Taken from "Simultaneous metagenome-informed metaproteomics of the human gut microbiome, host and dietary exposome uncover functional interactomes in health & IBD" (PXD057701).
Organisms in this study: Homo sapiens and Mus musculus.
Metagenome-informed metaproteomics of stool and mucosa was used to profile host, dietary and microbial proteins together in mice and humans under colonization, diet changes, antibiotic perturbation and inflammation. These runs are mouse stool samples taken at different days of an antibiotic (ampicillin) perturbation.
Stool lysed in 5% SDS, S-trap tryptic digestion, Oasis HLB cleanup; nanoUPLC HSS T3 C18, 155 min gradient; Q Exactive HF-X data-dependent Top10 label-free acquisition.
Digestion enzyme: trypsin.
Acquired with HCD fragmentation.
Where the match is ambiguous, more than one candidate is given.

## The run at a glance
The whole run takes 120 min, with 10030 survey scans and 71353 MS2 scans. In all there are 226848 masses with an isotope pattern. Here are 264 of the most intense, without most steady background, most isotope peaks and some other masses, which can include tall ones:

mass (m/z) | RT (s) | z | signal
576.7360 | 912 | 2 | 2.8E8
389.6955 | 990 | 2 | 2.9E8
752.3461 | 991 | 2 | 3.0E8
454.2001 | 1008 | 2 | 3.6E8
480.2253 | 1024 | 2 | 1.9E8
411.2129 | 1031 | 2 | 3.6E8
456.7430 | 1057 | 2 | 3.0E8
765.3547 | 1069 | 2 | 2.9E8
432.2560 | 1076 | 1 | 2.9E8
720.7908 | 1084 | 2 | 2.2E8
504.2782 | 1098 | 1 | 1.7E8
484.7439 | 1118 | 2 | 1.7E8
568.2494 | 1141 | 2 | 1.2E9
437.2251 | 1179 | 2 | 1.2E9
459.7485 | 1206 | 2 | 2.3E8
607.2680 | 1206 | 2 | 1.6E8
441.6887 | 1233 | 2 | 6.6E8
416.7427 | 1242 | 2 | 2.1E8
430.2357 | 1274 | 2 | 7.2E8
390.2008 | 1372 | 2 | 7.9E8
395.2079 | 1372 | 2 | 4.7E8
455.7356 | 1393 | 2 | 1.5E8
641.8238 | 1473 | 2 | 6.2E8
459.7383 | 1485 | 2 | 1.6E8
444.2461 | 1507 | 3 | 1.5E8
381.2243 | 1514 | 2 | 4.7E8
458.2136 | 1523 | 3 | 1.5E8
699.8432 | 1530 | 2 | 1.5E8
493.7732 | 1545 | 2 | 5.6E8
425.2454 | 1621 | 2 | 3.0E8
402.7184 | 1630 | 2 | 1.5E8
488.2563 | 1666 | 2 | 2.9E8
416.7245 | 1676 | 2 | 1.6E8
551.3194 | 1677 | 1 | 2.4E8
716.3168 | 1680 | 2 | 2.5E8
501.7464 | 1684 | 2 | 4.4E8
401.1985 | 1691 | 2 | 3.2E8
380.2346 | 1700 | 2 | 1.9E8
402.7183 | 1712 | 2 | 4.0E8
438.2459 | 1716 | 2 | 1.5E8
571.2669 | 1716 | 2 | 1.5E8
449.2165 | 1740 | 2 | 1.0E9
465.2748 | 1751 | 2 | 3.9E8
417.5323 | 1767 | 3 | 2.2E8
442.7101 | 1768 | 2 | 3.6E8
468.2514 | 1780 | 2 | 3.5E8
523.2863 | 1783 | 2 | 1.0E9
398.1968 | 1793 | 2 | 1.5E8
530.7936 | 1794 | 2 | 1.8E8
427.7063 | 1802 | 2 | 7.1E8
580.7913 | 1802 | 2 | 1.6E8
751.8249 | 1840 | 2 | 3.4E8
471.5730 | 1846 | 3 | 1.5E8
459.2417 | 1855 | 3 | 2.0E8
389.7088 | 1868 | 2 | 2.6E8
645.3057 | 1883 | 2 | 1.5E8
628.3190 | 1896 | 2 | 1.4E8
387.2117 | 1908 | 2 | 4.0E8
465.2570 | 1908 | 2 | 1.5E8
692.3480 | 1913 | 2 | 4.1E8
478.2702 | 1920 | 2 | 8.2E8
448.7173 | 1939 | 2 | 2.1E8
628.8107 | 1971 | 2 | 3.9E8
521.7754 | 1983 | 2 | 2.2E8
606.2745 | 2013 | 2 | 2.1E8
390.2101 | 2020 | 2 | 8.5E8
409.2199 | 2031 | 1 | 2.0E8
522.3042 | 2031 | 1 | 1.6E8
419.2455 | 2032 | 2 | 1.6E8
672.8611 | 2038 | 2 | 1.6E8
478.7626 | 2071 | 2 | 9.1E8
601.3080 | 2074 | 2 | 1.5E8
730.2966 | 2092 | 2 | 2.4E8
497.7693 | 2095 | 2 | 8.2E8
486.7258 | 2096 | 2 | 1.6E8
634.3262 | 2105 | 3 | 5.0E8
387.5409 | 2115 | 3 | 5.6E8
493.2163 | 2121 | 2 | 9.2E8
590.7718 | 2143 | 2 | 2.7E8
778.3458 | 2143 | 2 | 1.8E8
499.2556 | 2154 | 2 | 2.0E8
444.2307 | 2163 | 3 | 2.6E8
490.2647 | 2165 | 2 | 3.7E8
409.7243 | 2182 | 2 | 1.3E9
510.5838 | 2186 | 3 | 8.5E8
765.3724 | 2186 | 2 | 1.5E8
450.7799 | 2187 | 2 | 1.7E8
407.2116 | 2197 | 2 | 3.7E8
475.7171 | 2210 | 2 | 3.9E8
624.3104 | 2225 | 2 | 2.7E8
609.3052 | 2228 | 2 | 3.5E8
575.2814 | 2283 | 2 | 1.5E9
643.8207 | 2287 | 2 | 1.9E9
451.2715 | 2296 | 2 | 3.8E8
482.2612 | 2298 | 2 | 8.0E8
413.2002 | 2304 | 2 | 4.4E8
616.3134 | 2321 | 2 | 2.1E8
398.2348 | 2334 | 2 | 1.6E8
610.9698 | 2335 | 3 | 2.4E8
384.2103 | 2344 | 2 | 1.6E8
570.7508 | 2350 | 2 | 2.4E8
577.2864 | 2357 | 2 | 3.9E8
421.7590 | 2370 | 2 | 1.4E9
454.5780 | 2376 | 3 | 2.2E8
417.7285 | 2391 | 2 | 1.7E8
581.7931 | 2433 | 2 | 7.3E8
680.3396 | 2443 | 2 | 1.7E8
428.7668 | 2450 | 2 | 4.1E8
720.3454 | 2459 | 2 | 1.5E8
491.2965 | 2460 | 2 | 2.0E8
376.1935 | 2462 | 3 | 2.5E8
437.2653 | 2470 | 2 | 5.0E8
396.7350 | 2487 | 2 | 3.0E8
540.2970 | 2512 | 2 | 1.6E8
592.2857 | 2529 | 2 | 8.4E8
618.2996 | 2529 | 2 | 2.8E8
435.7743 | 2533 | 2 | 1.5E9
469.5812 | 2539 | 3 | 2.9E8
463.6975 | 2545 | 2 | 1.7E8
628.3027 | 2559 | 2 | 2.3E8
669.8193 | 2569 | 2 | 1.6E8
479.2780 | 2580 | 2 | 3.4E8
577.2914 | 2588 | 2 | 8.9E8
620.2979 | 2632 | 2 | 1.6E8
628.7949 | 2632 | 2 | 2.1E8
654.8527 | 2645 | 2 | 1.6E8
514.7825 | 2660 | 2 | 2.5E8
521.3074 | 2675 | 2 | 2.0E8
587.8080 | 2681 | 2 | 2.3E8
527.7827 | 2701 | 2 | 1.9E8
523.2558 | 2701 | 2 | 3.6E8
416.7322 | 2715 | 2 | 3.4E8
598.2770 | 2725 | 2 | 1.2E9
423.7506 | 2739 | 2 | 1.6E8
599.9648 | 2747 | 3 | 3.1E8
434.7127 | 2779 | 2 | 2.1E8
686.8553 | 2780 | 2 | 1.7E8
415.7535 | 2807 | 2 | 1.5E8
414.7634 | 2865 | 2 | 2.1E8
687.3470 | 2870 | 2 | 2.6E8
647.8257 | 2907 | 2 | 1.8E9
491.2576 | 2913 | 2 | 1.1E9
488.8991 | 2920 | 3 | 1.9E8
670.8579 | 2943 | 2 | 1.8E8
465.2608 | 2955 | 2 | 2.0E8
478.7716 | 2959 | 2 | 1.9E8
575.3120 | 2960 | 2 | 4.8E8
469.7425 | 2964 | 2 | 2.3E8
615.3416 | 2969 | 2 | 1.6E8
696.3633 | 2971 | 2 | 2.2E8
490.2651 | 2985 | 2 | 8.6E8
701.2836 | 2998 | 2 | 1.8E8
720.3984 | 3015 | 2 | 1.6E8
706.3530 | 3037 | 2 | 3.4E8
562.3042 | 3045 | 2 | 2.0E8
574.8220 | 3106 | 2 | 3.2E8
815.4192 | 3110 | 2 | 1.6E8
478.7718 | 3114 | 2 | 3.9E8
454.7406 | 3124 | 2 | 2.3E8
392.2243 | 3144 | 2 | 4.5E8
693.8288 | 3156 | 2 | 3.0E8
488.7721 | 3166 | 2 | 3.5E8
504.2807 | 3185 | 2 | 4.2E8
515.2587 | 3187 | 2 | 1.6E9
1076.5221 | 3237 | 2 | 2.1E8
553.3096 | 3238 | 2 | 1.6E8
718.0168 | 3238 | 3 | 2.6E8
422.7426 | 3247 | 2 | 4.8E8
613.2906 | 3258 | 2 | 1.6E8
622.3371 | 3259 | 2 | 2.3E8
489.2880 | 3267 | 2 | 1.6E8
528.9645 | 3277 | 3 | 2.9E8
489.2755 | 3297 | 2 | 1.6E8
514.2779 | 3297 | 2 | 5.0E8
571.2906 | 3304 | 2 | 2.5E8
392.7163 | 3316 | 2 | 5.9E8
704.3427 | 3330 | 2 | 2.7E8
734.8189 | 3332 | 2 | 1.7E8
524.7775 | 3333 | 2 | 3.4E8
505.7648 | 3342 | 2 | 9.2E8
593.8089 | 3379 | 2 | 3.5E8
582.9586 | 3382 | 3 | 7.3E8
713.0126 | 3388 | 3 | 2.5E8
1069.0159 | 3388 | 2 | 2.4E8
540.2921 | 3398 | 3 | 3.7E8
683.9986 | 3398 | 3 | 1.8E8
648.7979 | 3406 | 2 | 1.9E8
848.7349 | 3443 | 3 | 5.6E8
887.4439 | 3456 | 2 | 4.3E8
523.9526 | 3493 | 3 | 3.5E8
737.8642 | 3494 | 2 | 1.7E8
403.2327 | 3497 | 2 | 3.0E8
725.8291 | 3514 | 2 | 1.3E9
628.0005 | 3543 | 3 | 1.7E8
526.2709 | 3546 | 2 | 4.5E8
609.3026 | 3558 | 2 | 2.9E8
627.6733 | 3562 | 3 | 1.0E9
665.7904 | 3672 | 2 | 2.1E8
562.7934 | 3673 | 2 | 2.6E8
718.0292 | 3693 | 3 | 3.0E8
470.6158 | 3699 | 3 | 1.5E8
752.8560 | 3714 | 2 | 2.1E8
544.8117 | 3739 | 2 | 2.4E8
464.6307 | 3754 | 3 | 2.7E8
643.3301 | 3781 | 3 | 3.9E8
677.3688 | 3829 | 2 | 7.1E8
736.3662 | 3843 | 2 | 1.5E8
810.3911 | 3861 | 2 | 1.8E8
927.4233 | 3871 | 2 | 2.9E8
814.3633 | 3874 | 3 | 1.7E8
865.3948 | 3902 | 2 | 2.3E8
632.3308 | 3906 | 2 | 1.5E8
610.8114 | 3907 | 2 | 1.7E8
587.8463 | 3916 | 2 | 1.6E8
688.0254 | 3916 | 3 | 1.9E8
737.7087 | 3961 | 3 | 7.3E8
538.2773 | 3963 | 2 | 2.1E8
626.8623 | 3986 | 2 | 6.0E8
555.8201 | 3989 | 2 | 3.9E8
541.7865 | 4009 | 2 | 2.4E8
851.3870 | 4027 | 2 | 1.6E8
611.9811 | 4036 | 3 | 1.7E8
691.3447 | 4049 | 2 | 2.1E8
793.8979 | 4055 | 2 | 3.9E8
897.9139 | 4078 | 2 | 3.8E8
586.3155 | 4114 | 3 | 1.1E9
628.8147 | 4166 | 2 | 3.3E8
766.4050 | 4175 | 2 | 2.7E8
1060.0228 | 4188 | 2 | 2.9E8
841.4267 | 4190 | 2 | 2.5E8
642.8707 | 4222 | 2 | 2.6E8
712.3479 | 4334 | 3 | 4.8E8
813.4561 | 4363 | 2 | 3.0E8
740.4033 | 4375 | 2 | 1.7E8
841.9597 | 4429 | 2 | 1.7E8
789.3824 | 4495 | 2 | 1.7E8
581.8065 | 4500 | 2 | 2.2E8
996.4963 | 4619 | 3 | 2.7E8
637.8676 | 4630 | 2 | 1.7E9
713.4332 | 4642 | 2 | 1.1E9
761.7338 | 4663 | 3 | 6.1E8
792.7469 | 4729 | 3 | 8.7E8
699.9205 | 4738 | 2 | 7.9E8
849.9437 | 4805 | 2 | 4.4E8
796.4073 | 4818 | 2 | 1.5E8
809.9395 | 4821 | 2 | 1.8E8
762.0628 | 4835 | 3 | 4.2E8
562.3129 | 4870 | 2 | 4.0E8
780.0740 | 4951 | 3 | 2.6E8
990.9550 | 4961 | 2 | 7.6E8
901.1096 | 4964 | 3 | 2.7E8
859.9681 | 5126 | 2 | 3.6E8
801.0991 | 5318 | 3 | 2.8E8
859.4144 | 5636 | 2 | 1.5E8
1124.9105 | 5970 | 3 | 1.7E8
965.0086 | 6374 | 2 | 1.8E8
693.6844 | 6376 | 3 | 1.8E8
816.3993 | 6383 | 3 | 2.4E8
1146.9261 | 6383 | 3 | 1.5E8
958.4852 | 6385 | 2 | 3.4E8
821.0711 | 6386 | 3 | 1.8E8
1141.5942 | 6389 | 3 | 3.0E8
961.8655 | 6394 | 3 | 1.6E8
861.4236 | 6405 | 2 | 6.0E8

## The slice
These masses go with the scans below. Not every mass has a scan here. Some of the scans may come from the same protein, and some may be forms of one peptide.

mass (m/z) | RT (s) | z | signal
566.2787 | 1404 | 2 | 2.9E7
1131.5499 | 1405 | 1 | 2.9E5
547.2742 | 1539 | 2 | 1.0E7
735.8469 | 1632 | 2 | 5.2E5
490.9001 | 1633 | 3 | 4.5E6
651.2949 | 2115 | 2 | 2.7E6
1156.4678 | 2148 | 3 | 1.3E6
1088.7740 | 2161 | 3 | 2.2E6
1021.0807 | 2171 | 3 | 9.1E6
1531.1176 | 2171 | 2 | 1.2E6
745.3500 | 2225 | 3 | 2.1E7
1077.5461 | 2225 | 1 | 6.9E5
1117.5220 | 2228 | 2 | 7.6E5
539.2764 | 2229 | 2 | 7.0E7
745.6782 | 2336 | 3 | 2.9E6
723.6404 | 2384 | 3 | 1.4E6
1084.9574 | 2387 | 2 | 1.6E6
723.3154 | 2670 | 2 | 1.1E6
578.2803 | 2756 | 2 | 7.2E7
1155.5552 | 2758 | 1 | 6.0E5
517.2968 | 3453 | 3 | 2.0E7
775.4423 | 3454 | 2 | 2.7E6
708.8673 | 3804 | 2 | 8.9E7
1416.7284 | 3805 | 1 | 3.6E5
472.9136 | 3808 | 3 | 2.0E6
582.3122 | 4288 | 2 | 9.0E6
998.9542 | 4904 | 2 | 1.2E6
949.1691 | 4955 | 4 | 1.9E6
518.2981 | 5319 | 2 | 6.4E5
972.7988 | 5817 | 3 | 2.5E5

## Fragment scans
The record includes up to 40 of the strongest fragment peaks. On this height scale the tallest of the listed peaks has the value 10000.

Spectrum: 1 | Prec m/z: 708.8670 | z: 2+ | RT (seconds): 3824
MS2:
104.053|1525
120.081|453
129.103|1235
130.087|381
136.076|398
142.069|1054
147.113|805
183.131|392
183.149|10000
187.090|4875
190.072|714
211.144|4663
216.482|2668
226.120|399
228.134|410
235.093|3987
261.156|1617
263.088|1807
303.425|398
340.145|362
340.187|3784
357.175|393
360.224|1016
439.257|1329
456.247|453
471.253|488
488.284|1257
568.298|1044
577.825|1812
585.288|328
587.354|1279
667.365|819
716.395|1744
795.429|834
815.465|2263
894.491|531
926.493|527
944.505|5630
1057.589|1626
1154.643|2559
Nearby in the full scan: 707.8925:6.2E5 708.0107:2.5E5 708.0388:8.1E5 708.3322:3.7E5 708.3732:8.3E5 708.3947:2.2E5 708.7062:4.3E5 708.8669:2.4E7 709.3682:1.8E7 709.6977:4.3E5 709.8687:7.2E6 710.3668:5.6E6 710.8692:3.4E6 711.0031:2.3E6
Likeliest peptide: MMPIEVEVQVNK (prob. 99%)
Ion assignments:
- 183.149: internal-PI-CO
- 944.505: y8+
- 211.144: internal-PI
- 235.093: a2+
- 340.187: internal-PIE
- 1154.643: y10+
- 815.465: y7+
- 577.825: y10++
- 263.088: b2+
- 716.395: y6+
- 1057.589: y9+
- 261.156: y2+
- 104.053: immonium M
- 439.257: internal-PIEV
- 587.354: y5+
- 488.284: y4+
- 129.103: y1-H2O+
- 568.298: internal-PIEVE
- 360.224: y3+
- 667.365: internal-PIEVEV
- 147.113: y1+
- 926.493: y8-H2O+
- 471.253: y4-NH3+
- 456.247: internal-VEVQ
- 228.134: internal-VQ
- 357.175: internal-EVQ
- 130.087: y1-NH3+

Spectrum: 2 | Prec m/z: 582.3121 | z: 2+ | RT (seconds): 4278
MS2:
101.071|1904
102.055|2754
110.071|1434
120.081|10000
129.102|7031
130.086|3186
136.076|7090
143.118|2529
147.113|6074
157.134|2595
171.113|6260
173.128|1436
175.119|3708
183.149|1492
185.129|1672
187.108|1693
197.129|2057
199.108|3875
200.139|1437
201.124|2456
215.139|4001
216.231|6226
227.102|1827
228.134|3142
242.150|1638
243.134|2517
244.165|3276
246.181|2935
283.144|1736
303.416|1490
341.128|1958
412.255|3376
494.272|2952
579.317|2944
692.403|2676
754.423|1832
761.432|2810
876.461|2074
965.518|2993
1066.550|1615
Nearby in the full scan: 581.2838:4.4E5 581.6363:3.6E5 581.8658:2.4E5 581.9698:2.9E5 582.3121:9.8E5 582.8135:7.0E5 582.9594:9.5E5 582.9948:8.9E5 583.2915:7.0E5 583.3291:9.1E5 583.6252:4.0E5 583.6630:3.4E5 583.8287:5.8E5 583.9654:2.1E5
Likeliest peptide: PTC[Carbamidomethyl]LLGFEVK (prob. 99%)
Ion assignments:
- 120.081: immonium F
- 129.102: y1-H2O+
- 171.113: a2+
- 147.113: y1+
- 199.108: b2+
- 130.086: y1-NH3+
- 965.518: y8+
- 579.317: y5+
- 246.181: y2+
- 102.055: immonium E
- 692.403: y6+
- 341.128: b3-H2O+
- 1066.550: y9+

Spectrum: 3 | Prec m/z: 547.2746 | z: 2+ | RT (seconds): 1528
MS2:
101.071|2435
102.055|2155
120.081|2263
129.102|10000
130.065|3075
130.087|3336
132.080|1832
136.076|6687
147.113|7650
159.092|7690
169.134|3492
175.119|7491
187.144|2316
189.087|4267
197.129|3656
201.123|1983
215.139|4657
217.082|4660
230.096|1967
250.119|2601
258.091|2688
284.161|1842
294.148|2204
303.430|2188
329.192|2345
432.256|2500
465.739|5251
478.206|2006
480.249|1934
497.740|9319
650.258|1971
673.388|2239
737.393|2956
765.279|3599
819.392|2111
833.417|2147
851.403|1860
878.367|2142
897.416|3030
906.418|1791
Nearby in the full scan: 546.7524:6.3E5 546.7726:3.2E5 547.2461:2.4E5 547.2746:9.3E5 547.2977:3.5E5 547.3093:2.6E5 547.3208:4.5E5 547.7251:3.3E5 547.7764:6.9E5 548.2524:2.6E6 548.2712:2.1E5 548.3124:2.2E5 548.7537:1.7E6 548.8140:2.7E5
Likeliest peptide: VPC[Carbamidomethyl]SAVSVM[Oxidation]K (prob. 99%)
Ion assignments:
- 129.102: y1-H2O+
- 497.740: y9++
- 147.113: y1+
- 465.739: y9-CH4SO++
- 197.129: b2+
- 169.134: a2+
- 130.087: y1-NH3+
- 897.416: y8+
- 737.393: y7+
- 673.388: y7-CH4SO+
- 294.148: y2+
- 833.417: y8-CH4SO+
- 480.249: y4+

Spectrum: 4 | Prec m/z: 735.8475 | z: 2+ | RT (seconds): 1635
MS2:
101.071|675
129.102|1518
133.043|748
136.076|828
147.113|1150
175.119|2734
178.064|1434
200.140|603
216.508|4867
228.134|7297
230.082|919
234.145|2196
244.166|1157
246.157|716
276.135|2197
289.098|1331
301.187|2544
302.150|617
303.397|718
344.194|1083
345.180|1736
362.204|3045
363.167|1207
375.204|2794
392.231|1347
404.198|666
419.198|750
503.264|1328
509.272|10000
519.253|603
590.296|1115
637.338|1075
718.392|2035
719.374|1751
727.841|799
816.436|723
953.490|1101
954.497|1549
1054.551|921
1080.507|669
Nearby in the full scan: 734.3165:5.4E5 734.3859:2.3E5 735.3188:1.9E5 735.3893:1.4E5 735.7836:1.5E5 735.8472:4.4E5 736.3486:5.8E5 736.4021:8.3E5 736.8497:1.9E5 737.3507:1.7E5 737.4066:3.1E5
Likeliest peptide: C[Carbamidomethyl]QQTHC[Carbamidomethyl]IIEGPK (prob. 90%)
Ion assignments:
- 301.187: y3+
- 129.102: y1-H2O+
- 289.098: b2+
- 244.166: y2+
- 147.113: y1+
- 953.490: y8+
- 133.043: a1+
- 816.436: y7+
- 101.071: immonium Q

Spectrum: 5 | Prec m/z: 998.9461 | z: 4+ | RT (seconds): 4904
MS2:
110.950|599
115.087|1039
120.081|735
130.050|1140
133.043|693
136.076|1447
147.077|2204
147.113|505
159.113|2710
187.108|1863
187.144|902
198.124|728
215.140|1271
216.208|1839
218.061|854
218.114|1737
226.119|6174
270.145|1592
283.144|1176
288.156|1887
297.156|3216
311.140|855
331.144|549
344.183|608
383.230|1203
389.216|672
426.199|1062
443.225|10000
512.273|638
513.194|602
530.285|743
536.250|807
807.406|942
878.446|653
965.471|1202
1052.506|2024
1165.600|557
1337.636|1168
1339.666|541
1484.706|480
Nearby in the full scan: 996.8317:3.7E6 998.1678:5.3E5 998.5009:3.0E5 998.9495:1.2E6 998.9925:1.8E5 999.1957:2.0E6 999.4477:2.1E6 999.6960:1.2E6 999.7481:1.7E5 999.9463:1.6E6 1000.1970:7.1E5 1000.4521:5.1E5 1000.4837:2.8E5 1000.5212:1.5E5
Likeliest peptide: SVTLEC[Carbamidomethyl]PDGSELSHTYTHIESC[Carbamidomethyl]LC[Carbamidomethyl]QDTVC[Carbamidomethyl]GLPQAQ (prob. 60%) or something else (prob. 40%)
Ion assignments:
- 443.225: y4+
- 226.119: internal-PQ
- 297.156: internal-PQA
- 159.113: a2+
- 147.077: y1+
- 288.156: b3+
- 187.108: b2+
- 218.114: y2+
- 270.145: b3-H2O+
- 136.076: immonium Y
- 215.140: internal-TL
- 383.230: b4-H2O+
- 130.050: y1-NH3+
- 426.199: y4-NH3+
- 187.144: internal-TL-CO
- 218.061: internal-C[Carbamidomethyl]G
- 530.285: b5+
- 198.124: internal-PQ-CO
- 133.043: immonium C(cam)
- 512.273: b5-H2O+
- 344.183: internal-TLE
- 331.144: internal-C[Carbamidomethyl]GL

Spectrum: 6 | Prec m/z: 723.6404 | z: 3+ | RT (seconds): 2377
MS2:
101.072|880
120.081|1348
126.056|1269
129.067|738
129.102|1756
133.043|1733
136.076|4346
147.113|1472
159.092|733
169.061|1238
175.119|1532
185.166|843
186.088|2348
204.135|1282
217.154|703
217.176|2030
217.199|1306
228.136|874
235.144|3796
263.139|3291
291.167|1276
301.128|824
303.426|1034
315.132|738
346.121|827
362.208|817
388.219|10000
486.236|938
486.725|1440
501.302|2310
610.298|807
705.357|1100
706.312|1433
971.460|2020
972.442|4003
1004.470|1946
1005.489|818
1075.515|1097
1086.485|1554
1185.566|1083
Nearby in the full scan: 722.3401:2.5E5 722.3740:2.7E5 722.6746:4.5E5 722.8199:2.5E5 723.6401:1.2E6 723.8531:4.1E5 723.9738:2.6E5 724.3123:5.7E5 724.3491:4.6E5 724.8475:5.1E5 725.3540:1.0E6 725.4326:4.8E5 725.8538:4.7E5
Likeliest peptide: GQC[Carbamidomethyl]GTC[Carbamidomethyl]TNNTADDC[Carbamidomethyl]ILPSGK (prob. 90%)
Ion assignments:
- 388.219: y4+
- 186.088: b2+
- 501.302: y5+
- 1004.470: y9+
- 129.102: y1-H2O+
- 133.043: immonium C(cam)
- 147.113: y1+
- 204.135: y2+
- 291.167: y3+
- 169.061: b2-NH3+
- 1075.515: y10+
- 101.072: immonium Q
- 346.121: b3+

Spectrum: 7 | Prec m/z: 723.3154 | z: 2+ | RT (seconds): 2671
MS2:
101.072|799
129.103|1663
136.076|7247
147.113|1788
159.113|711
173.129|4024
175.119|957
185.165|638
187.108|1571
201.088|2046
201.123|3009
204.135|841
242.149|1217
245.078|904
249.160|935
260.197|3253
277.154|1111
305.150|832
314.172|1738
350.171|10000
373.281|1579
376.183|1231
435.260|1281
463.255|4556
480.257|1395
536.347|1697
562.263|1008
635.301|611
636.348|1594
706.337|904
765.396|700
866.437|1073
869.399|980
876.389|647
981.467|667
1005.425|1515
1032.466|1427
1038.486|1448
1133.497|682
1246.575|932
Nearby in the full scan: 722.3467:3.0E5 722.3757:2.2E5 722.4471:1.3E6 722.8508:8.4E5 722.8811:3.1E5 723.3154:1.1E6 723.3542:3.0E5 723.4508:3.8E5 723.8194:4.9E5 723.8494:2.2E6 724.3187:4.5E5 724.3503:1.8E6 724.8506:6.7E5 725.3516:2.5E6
Likeliest peptide: not identified

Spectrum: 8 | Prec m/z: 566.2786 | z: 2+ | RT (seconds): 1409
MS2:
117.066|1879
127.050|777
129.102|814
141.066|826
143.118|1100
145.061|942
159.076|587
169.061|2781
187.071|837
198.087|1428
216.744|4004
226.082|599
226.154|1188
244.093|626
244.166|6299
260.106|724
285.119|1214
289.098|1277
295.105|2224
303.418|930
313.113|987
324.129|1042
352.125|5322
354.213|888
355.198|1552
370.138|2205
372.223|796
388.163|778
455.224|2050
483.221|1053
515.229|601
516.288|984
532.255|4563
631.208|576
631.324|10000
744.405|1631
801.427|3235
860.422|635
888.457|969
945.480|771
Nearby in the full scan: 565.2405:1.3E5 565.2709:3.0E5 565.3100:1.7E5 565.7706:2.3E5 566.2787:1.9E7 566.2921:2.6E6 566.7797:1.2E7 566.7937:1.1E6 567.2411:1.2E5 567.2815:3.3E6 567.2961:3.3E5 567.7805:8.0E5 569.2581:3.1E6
Likeliest peptide: EGGSGIVC[Carbamidomethyl]QPK (prob. 99%)
Ion assignments:
- 631.324: y5+
- 244.166: y2+
- 532.255: y4+
- 801.427: y7+
- 169.061: b2-H2O+
- 370.138: b5-H2O+
- 117.066: internal-GS-CO
- 744.405: y6+
- 355.198: y3-NH3+
- 289.098: internal-C[Carbamidomethyl]Q
- 226.154: y2-H2O+
- 483.221: b6-H2O+
- 313.113: b4-H2O+
- 888.457: y8+
- 145.061: internal-GS
- 354.213: y3-H2O+
- 187.071: b2+
- 129.102: y1-H2O+
- 372.223: y3+
- 388.163: internal-VC[Carbamidomethyl]Q
- 127.050: internal-GS-H2O
- 945.480: y9+
- 260.106: internal-VC[Carbamidomethyl]
- 244.093: b3+
- 515.229: y4-NH3+
- 226.082: b3-H2O+
- 159.076: a2+

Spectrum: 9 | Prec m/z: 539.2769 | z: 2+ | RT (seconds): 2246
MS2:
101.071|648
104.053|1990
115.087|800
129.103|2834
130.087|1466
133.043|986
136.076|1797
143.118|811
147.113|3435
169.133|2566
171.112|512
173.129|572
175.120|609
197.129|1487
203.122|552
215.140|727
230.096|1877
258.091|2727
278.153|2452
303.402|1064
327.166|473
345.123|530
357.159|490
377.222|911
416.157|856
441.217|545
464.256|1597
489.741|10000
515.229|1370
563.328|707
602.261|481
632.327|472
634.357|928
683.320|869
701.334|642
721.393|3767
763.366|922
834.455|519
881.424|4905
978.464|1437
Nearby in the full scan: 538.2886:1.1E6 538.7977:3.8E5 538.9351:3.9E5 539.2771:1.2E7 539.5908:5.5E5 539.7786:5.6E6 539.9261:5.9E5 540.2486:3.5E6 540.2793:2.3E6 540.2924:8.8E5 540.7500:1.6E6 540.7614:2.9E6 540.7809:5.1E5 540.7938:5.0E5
Compared with scan 3, this peptide measures about 16.00 Da lighter. Recurring here: scan 3's b2+ and y1+. Shifted by that mass, divided by the ion's charge: scan 3's y2+ to 278.153, y4+ to 464.256, y7+ to 721.393, y8+ to 881.424, y9++ to 489.741.
Likeliest peptide: VPC[Carbamidomethyl]SAVSVMK (prob. 99%)
Ion assignments:
- 489.741: y9++
- 881.424: y8+
- 721.393: y7+
- 147.113: y1+
- 129.103: y1-H2O+
- 258.091: internal-PC[Carbamidomethyl]
- 169.133: a2+
- 278.153: y2+
- 104.053: immonium M
- 230.096: internal-PC[Carbamidomethyl]-CO
- 464.256: y4+
- 197.129: b2+
- 130.087: y1-NH3+
- 978.464: y9+
- 515.229: b5+
- 133.043: immonium C(cam)
- 634.357: y6+
- 377.222: y3+
- 683.320: b7-H2O+
- 143.118: internal-AV-CO
- 563.328: y5+
- 701.334: b7+
- 441.217: y8++
- 345.123: internal-PC[Carbamidomethyl]S
- 171.112: internal-AV
- 357.159: b3+
- 602.261: internal-PC[Carbamidomethyl]SAVS

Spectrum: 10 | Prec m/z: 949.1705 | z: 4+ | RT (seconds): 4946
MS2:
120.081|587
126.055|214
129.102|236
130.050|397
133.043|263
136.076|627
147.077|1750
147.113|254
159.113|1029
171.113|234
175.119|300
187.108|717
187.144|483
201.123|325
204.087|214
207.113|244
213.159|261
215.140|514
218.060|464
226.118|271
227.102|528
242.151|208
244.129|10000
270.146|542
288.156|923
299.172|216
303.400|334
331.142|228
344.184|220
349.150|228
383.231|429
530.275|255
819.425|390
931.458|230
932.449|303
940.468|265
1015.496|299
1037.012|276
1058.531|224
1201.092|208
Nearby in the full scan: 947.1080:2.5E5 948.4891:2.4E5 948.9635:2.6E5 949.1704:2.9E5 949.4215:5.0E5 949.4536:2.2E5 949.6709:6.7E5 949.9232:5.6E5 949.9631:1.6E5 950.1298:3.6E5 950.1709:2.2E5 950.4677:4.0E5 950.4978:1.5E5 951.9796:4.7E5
Likeliest peptide: SVTLEC[Carbamidomethyl]PDGSELSHTYTHIESC[Carbamidomethyl]LC[Carbamidomethyl]QDTVC[Carbamidomethyl]GLPQ (prob. 60%) or something else (prob. 40%)
Ion assignments:
- 244.129: y2+
- 147.077: y1+
- 159.113: a2+
- 288.156: b3+
- 187.108: b2+
- 136.076: immonium Y
- 270.146: b3-H2O+
- 227.102: y2-NH3+
- 215.140: internal-TL
- 187.144: internal-TL-CO
- 218.060: internal-C[Carbamidomethyl]G
- 383.231: b4-H2O+
- 130.050: y1-NH3+
- 201.123: internal-VT
- 226.118: y2-H2O+
- 133.043: immonium C(cam)
- 171.113: internal-GL
- 331.142: internal-C[Carbamidomethyl]GL
- 344.184: internal-TLE

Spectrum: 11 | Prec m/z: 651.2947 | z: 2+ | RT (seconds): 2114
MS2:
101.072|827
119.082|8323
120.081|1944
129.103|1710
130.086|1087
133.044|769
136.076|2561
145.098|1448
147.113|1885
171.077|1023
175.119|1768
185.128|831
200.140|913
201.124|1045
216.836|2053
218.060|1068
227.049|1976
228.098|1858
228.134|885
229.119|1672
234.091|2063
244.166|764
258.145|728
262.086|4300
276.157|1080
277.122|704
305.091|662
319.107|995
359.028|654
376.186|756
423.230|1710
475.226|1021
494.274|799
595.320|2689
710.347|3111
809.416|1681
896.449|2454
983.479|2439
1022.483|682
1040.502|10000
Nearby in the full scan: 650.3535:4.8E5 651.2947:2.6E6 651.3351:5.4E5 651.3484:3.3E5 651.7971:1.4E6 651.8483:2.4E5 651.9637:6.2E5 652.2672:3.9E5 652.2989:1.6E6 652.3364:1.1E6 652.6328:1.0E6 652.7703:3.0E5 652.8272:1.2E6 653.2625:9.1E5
Likeliest peptide: TC[Carbamidomethyl]GSSVDTAFTR (prob. 99%)
Ion assignments:
- 1040.502: y10+
- 262.086: b2+
- 710.347: y6+
- 595.320: y5+
- 896.449: y8+
- 983.479: y9+
- 234.091: a2+
- 120.081: immonium F
- 175.119: y1+
- 809.416: y7+
- 218.060: internal-C[Carbamidomethyl]G
- 319.107: b3+
- 494.274: y4+
- 133.044: immonium C(cam)
- 1022.483: y10-H2O+
- 305.091: internal-C[Carbamidomethyl]GS

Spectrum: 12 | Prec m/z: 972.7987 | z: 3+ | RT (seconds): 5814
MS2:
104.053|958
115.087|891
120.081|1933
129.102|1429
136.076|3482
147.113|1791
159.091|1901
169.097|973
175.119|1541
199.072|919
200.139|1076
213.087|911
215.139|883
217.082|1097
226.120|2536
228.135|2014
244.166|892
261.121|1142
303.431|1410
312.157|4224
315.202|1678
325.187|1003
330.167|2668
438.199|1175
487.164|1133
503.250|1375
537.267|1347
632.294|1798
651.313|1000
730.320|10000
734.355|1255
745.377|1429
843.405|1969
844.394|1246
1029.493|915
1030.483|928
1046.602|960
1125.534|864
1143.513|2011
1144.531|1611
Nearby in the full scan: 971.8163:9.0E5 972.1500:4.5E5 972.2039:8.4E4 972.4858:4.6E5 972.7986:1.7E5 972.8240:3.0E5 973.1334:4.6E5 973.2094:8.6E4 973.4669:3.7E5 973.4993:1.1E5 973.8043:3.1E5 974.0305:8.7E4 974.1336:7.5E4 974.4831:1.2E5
Likeliest peptide: DTIYPYLEEIPDPQVNWIPC[Carbamidomethyl]DNPK (prob. 90%)
Ion assignments:
- 730.320: y6+
- 312.157: b3-H2O+
- 136.076: immonium Y
- 330.167: b3+
- 226.120: internal-PQ
- 228.135: internal-QV
- 1143.513: y9+
- 843.405: y7+
- 159.091: immonium W
- 632.294: internal-PYLEE
- 147.113: y1+
- 129.102: y1-H2O+
- 745.377: internal-PYLEEI
- 503.250: internal-PYLE
- 537.267: internal-PDPQV
- 734.355: y12++
- 438.199: internal-PDPQ
- 487.164: internal-PC[Carbamidomethyl]DN
- 217.082: b2+
- 200.139: internal-QV-CO
- 325.187: internal-PQV
- 651.313: internal-PDPQVN
- 199.072: b2-H2O+
- 1029.493: y8+
- 213.087: internal-PD
- 244.166: y2+
- 215.139: internal-TI

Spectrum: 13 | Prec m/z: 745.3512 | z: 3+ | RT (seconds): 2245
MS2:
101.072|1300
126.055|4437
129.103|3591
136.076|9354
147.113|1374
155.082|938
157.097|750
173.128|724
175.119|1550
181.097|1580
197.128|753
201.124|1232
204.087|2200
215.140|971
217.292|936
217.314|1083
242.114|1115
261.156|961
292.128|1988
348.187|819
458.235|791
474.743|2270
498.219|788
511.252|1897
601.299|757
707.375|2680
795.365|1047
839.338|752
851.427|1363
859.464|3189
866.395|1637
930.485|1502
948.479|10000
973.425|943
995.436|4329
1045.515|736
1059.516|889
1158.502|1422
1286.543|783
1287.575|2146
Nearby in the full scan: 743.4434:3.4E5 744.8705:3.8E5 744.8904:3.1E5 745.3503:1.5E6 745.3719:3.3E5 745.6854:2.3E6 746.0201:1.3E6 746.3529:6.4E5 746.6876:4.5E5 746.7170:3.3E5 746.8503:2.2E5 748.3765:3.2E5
Likeliest peptide: GVC[Carbamidomethyl]VHQNAEYQPGSPVYSNK (prob. 99%)
Ion assignments:
- 948.479: y9+
- 136.076: immonium Y
- 995.436: b9+
- 129.103: a2+
- 707.375: y6+
- 474.743: y9++
- 292.128: internal-YQ
- 511.252: y4+
- 866.395: b8+
- 1158.502: b10+
- 147.113: y1+
- 851.427: y8+
- 101.072: immonium Q
- 242.114: internal-PGS
- 795.365: b7+
- 261.156: y2+
- 155.082: internal-PG
- 1059.516: y10-NH3+
- 348.187: y3+
- 498.219: b9++
- 601.299: internal-PGSPVY
- 197.128: internal-PV
- 157.097: b2+

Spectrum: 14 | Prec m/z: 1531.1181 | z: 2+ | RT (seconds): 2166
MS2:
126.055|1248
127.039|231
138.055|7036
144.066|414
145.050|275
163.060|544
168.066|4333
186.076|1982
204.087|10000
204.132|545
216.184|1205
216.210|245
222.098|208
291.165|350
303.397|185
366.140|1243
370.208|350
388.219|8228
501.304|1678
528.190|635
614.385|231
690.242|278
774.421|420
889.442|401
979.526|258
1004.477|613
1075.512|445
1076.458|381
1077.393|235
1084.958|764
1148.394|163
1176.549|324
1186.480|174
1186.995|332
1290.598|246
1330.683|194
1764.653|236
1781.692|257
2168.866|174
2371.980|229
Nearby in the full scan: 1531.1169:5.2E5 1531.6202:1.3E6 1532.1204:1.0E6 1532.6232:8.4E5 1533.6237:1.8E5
Likeliest peptide: GQC[Carbamidomethyl]GTC[Carbamidomethyl]TN[Glycan:HexNAc2Hex3]NTADDC[Carbamidomethyl]ILPSGK (prob. 90%)
Ion assignments:
- 204.087: HexNAc
- 388.219: y4+
- 138.055: HexNAc fragment
- 168.066: HexNAc-2H2O
- 186.076: HexNAc-H2O
- 501.304: y5+
- 366.140: HexHexNAc
- 1084.958: Y0++
- 528.190: Hex2HexNAc
- 1004.477: y9+
- 204.132: y2+
- 1075.512: y10+
- 774.421: y7+
- 144.066: HexNAc fragment
- 889.442: y8+
- 291.165: y3+
- 370.208: y4-H2O+
- 1176.549: y11+
- 1781.692: b16+
- 1290.598: y12+
- 1764.653: b16-NH3+
- 614.385: y6+
- 2371.980: Y1+
- 2168.866: Y0+
- 1186.480: Y1++
- 1148.394: b11-NH3+

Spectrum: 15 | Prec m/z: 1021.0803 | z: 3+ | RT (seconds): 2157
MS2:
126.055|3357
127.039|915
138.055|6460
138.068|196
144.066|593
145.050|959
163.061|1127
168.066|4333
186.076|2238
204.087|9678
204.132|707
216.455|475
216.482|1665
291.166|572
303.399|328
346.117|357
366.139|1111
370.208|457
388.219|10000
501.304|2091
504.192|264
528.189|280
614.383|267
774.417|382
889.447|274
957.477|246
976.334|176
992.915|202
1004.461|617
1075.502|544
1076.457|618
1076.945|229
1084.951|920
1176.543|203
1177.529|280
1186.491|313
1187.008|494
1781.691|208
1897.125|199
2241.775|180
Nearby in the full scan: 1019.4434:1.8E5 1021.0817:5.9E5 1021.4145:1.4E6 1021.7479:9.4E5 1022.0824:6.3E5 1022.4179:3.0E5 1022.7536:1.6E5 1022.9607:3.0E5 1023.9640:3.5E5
Likeliest peptide: GQC[Carbamidomethyl]GTC[Carbamidomethyl]TN[Glycan:HexNAc2Hex3]NTADDC[Carbamidomethyl]ILPSGK (prob. 90%)
Ion assignments:
- 388.219: y4+
- 204.087: HexNAc
- 138.055: HexNAc fragment
- 168.066: HexNAc-2H2O
- 186.076: HexNAc-H2O
- 501.304: y5+
- 366.139: HexHexNAc
- 1084.951: Y0++
- 204.132: y2+
- 1004.461: y9+
- 144.066: HexNAc fragment
- 291.166: y3+
- 1075.502: y10+
- 370.208: y4-H2O+
- 774.417: y7+
- 346.117: b3+
- 1186.491: Y1++
- 528.189: Hex2HexNAc
- 889.447: y8+
- 614.383: y6+
- 504.192: b5+
- 1781.691: b16+
- 1176.543: y11+
- 976.334: b9-NH3+

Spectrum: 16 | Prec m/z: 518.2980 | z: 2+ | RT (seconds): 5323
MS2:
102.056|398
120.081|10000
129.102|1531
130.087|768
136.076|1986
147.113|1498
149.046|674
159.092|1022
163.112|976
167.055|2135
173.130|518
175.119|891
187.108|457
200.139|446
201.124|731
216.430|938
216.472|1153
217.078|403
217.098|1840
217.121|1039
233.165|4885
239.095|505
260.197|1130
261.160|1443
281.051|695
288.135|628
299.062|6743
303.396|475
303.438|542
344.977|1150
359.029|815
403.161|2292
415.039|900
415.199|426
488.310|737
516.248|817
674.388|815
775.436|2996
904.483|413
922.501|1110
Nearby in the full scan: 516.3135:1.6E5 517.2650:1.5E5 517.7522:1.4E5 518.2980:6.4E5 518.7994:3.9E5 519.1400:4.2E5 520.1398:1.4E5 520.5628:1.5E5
Likeliest peptide: LFTWDILK (prob. 99%)
Ion assignments:
- 120.081: immonium F
- 233.165: a2+
- 775.436: y6+
- 403.161: internal-TWD
- 129.102: y1-H2O+
- 147.113: y1+
- 261.160: b2+
- 260.197: y2+
- 922.501: y7+
- 159.092: immonium W
- 516.248: internal-TWDI
- 674.388: y5+
- 130.087: y1-NH3+
- 488.310: y4+
- 288.135: internal-TW
- 415.199: internal-WDI

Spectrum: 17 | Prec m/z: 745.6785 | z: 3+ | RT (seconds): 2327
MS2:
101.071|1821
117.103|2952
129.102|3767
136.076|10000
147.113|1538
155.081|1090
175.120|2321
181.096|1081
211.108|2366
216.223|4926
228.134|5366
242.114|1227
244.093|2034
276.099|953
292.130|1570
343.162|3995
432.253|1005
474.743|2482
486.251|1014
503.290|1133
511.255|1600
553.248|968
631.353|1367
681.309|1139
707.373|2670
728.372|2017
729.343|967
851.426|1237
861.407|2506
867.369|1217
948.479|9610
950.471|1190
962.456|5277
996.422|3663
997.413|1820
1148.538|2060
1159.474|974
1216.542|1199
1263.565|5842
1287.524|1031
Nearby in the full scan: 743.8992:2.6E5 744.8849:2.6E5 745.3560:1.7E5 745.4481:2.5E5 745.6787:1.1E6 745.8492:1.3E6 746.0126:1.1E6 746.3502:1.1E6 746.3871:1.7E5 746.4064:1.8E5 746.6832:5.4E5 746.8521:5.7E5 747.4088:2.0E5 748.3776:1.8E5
Against scan 13, the neutral mass is about 0.98 Da heavier. Recurring here: scan 13's y1+, y4+, y6+, y8+, y9+ and y9++. Moved by the same mass: that scan's b8+ to 867.369, b9+ to 996.422, b10+ to 1159.474.
Likeliest peptide: GVC[Carbamidomethyl]VHQN[Deamidated]AEYQPGSPVYSNK (prob. 95%)
Ion assignments:
- 136.076: immonium Y
- 948.479: y9+
- 129.102: a2+
- 996.422: b9+
- 707.373: y6+
- 474.743: y9++
- 244.093: internal-QN[Deamidated]
- 101.071: immonium Q
- 511.255: y4+
- 292.130: internal-YQ
- 147.113: y1+
- 851.426: y8+
- 242.114: internal-PGS
- 867.369: b8+
- 681.309: b6+
- 155.081: internal-PG
- 1287.524: b11+
- 1159.474: b10+
- 553.248: b5+

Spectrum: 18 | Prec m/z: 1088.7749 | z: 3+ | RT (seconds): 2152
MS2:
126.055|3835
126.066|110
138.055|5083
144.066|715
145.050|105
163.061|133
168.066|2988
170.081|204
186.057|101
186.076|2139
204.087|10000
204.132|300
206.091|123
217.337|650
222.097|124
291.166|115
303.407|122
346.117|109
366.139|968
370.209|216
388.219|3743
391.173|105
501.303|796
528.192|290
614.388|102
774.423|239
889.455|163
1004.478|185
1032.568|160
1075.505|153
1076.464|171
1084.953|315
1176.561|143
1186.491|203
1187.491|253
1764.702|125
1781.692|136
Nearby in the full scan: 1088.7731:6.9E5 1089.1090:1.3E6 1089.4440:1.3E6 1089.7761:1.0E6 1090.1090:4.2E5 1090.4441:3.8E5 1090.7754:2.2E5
Likeliest peptide: GQC[Carbamidomethyl]GTC[Carbamidomethyl]TN[Glycan:HexNAc3Hex3]NTADDC[Carbamidomethyl]ILPSGK (prob. 90%)
Ion assignments:
- 204.087: HexNAc
- 138.055: HexNAc fragment
- 388.219: y4+
- 168.066: HexNAc-2H2O
- 186.076: HexNAc-H2O
- 366.139: HexHexNAc
- 501.303: y5+
- 144.066: HexNAc fragment
- 1084.953: Y0++
- 204.132: y2+
- 528.192: Hex2HexNAc
- 774.423: y7+
- 370.209: y4-H2O+
- 1186.491: Y1++
- 1004.478: y9+
- 889.455: y8+
- 1075.505: y10+
- 1176.561: y11+
- 1781.692: b16+
- 291.166: y3+
- 346.117: b3+
- 614.388: y6+

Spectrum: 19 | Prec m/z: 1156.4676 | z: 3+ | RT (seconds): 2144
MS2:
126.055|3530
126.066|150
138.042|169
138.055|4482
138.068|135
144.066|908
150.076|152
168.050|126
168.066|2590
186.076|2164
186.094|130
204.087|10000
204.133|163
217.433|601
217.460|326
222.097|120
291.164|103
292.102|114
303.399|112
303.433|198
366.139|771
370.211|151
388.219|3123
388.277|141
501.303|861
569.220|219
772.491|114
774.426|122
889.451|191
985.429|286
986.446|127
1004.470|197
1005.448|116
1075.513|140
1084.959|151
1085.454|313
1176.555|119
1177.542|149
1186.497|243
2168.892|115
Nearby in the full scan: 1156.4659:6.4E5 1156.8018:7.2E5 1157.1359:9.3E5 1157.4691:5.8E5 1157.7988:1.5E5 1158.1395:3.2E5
Likeliest peptide: GQC[Carbamidomethyl]GTC[Carbamidomethyl]TN[Glycan:HexNAc4Hex3]NTADDC[Carbamidomethyl]ILPSGK (prob. 90%)
Ion assignments:
- 204.087: HexNAc
- 138.055: HexNAc fragment
- 388.219: y4+
- 168.066: HexNAc-2H2O
- 186.076: HexNAc-H2O
- 144.066: HexNAc fragment
- 501.303: y5+
- 366.139: HexHexNAc
- 1085.454: Y0++ 13C
- 1186.497: Y1++
- 1004.470: y9+
- 889.451: y8+
- 204.133: y2+
- 370.211: y4-H2O+
- 1084.959: Y0++
- 1075.513: y10+
- 986.446: y9-H2O+
- 774.426: y7+
- 1176.555: y11+
- 2168.892: Y0+
- 291.164: y3+

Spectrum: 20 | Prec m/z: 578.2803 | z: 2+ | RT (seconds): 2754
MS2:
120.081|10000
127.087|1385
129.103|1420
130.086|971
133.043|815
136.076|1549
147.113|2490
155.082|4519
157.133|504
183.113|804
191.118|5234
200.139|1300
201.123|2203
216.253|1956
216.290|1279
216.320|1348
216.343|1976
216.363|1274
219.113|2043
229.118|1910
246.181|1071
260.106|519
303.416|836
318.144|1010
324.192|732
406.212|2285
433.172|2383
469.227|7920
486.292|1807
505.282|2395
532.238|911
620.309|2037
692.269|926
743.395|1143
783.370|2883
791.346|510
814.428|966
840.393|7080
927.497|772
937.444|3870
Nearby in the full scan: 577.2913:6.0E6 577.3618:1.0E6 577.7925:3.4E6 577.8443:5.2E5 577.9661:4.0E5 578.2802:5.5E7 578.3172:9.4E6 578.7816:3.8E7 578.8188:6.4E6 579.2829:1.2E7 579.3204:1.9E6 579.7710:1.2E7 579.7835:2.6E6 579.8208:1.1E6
Likeliest peptide: FAPGYDVC[Carbamidomethyl]VK (prob. 99%)
Ion assignments:
- 120.081: immonium F
- 469.227: y8++
- 840.393: y7+
- 191.118: a2+
- 155.082: internal-PG
- 937.444: y8+
- 783.370: y6+
- 147.113: y1+
- 505.282: y4+
- 433.172: internal-PGYD
- 406.212: y3+
- 219.113: b2+
- 620.309: y5+
- 136.076: immonium Y
- 129.103: y1-H2O+
- 127.087: internal-PG-CO
- 246.181: y2+
- 318.144: internal-PGY
- 130.086: y1-NH3+
- 692.269: internal-PGYDVC[Carbamidomethyl]
- 532.238: internal-PGYDV
- 133.043: immonium C(cam)
- 260.106: internal-VC[Carbamidomethyl]

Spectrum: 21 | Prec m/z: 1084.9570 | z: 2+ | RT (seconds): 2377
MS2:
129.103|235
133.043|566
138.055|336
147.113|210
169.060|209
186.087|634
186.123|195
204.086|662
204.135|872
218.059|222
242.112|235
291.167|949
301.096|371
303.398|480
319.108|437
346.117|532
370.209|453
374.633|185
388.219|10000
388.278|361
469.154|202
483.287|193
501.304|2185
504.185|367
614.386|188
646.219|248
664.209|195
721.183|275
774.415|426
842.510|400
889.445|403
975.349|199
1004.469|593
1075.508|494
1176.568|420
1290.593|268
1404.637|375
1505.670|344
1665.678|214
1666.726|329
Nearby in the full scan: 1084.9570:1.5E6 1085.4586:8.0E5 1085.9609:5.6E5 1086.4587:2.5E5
Same neutral mass as scan 6, in a different charge state and at about the same time. Recurring here: scan 6's b3+, y1+, y2+, y3+, y4+, y5+, y9+ and y10+.
Likeliest peptide: GQC[Carbamidomethyl]GTC[Carbamidomethyl]TNNTADDC[Carbamidomethyl]ILPSGK (prob. 99%)
Ion assignments:
- 388.219: y4+
- 501.304: y5+
- 291.167: y3+
- 204.135: y2+
- 186.087: b2+
- 1004.469: y9+
- 133.043: immonium C(cam)
- 346.117: b3+
- 1075.508: y10+
- 370.209: y4-H2O+
- 319.108: internal-C[Carbamidomethyl]GT
- 774.415: y7+
- 1176.568: y11+
- 889.445: y8+
- 1404.637: y13+
- 301.096: internal-C[Carbamidomethyl]GT-H2O
- 504.185: b5+
- 1505.670: y14+
- 1290.593: y12+
- 129.103: y1-H2O+
- 242.112: internal-PSG
- 218.059: internal-C[Carbamidomethyl]G
- 147.113: y1+
- 169.060: b2-NH3+
- 975.349: b9-H2O+
- 186.123: y2-H2O+
- 664.209: b6+
- 483.287: y5-H2O+
- 614.386: y6+

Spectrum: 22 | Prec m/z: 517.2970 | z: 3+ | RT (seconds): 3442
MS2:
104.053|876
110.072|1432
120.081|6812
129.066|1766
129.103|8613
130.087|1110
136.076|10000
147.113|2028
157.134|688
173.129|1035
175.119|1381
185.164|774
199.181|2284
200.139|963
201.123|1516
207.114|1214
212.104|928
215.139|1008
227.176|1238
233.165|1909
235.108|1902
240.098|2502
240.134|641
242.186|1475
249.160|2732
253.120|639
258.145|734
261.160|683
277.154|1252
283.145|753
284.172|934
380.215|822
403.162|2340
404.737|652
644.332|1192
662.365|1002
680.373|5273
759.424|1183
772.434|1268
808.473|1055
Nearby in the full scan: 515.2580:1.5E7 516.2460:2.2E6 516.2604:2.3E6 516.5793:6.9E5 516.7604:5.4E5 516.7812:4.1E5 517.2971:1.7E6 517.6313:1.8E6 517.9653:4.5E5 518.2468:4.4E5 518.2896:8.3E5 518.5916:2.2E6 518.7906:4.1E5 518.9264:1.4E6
Likeliest peptide: [Gln->pyro-Glu]-QQYIILKPGEIHK (prob. 99%)
Ion assignments:
- 136.076: immonium Y
- 129.103: y1-H2O+
- 680.373: y6+
- 240.098: b2+
- 403.162: b3+
- 147.113: y1+
- 110.072: immonium H
- 130.087: y1-NH3+
- 808.473: y7+
- 662.365: y6-H2O+
- 284.172: y2+
- 212.104: a2+
- 404.737: y7++

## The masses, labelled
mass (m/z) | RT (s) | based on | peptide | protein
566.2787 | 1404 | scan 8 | EGGSGIVC[Carbamidomethyl]QPK | Muc2
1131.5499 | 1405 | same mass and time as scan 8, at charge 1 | EGGSGIVC[Carbamidomethyl]QPK | Muc2
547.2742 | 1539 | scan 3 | VPC[Carbamidomethyl]SAVSVM[Oxidation]K | Muc2
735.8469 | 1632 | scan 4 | C[Carbamidomethyl]QQTHC[Carbamidomethyl]IIEGPK | Muc2
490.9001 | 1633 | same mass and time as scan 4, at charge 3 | C[Carbamidomethyl]QQTHC[Carbamidomethyl]IIEGPK | Muc2
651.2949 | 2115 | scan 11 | TC[Carbamidomethyl]GSSVDTAFTR | Vnn1
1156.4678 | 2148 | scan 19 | GQC[Carbamidomethyl]GTC[Carbamidomethyl]TN[Glycan:HexNAc4Hex3]NTADDC[Carbamidomethyl]ILPSGK | Muc2
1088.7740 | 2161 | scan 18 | GQC[Carbamidomethyl]GTC[Carbamidomethyl]TN[Glycan:HexNAc3Hex3]NTADDC[Carbamidomethyl]ILPSGK | Muc2
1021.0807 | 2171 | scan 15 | GQC[Carbamidomethyl]GTC[Carbamidomethyl]TN[Glycan:HexNAc2Hex3]NTADDC[Carbamidomethyl]ILPSGK | Muc2
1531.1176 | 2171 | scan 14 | GQC[Carbamidomethyl]GTC[Carbamidomethyl]TN[Glycan:HexNAc2Hex3]NTADDC[Carbamidomethyl]ILPSGK | Muc2
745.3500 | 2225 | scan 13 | GVC[Carbamidomethyl]VHQNAEYQPGSPVYSNK | Muc2
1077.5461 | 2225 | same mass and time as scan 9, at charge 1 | VPC[Carbamidomethyl]SAVSVMK | Muc2
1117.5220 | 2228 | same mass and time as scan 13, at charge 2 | GVC[Carbamidomethyl]VHQNAEYQPGSPVYSNK | Muc2
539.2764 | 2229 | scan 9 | VPC[Carbamidomethyl]SAVSVMK | Muc2
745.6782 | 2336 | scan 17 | GVC[Carbamidomethyl]VHQN[Deamidated]AEYQPGSPVYSNK | Muc2
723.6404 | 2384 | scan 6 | GQC[Carbamidomethyl]GTC[Carbamidomethyl]TNNTADDC[Carbamidomethyl]ILPSGK | Muc2
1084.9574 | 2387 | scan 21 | GQC[Carbamidomethyl]GTC[Carbamidomethyl]TNNTADDC[Carbamidomethyl]ILPSGK | Muc2
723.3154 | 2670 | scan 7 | no label | -
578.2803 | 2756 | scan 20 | FAPGYDVC[Carbamidomethyl]VK | Muc2
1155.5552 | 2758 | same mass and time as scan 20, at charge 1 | FAPGYDVC[Carbamidomethyl]VK | Muc2
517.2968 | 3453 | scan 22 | [Gln->pyro-Glu]-QQYIILKPGEIHK | Muc2
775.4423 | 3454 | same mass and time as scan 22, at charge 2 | [Gln->pyro-Glu]-QQYIILKPGEIHK | Muc2
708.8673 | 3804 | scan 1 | MMPIEVEVQVNK | Muc2
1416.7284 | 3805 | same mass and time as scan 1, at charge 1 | MMPIEVEVQVNK | Muc2
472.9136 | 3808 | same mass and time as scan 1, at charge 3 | MMPIEVEVQVNK | Muc2
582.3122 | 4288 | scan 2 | PTC[Carbamidomethyl]LLGFEVK | Muc2
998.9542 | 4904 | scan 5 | SVTLEC[Carbamidomethyl]PDGSELSHTYTHIESC[Carbamidomethyl]LC[Carbamidomethyl]QDTVC[Carbamidomethyl]GLPQAQ (uncertain) | Muc2, if the peptide is right
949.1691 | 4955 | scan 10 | SVTLEC[Carbamidomethyl]PDGSELSHTYTHIESC[Carbamidomethyl]LC[Carbamidomethyl]QDTVC[Carbamidomethyl]GLPQ (uncertain) | Muc2, if the peptide is right
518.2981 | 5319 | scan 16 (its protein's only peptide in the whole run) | LFTWDILK | Slc35f2 (rests on one peptide)
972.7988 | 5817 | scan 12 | DTIYPYLEEIPDPQVNWIPC[Carbamidomethyl]DNPK | Vnn1

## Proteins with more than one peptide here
- Scans 1, 2, 3, 4, 6, 8, 9, 13, 14, 15, 17, 18, 19, 20, 21 and 22: 9 peptides of Mucin-2 (Muc2, Q80Z19, Mus musculus). These scans cover residues 3956-3967, 4021-4040, 4200-4209, 4238-4248, 4293-4302, 4320-4339, 4386-4410 and 4469-4478 of its 4576 residues. Scans 5 and 10 may belong here too.
- Scans 11 and 12: 2 peptides of Pantetheinase (Vnn1, Q9Z0K8, Mus musculus). These scans cover residues 92-115 and 411-422 of its 512 residues.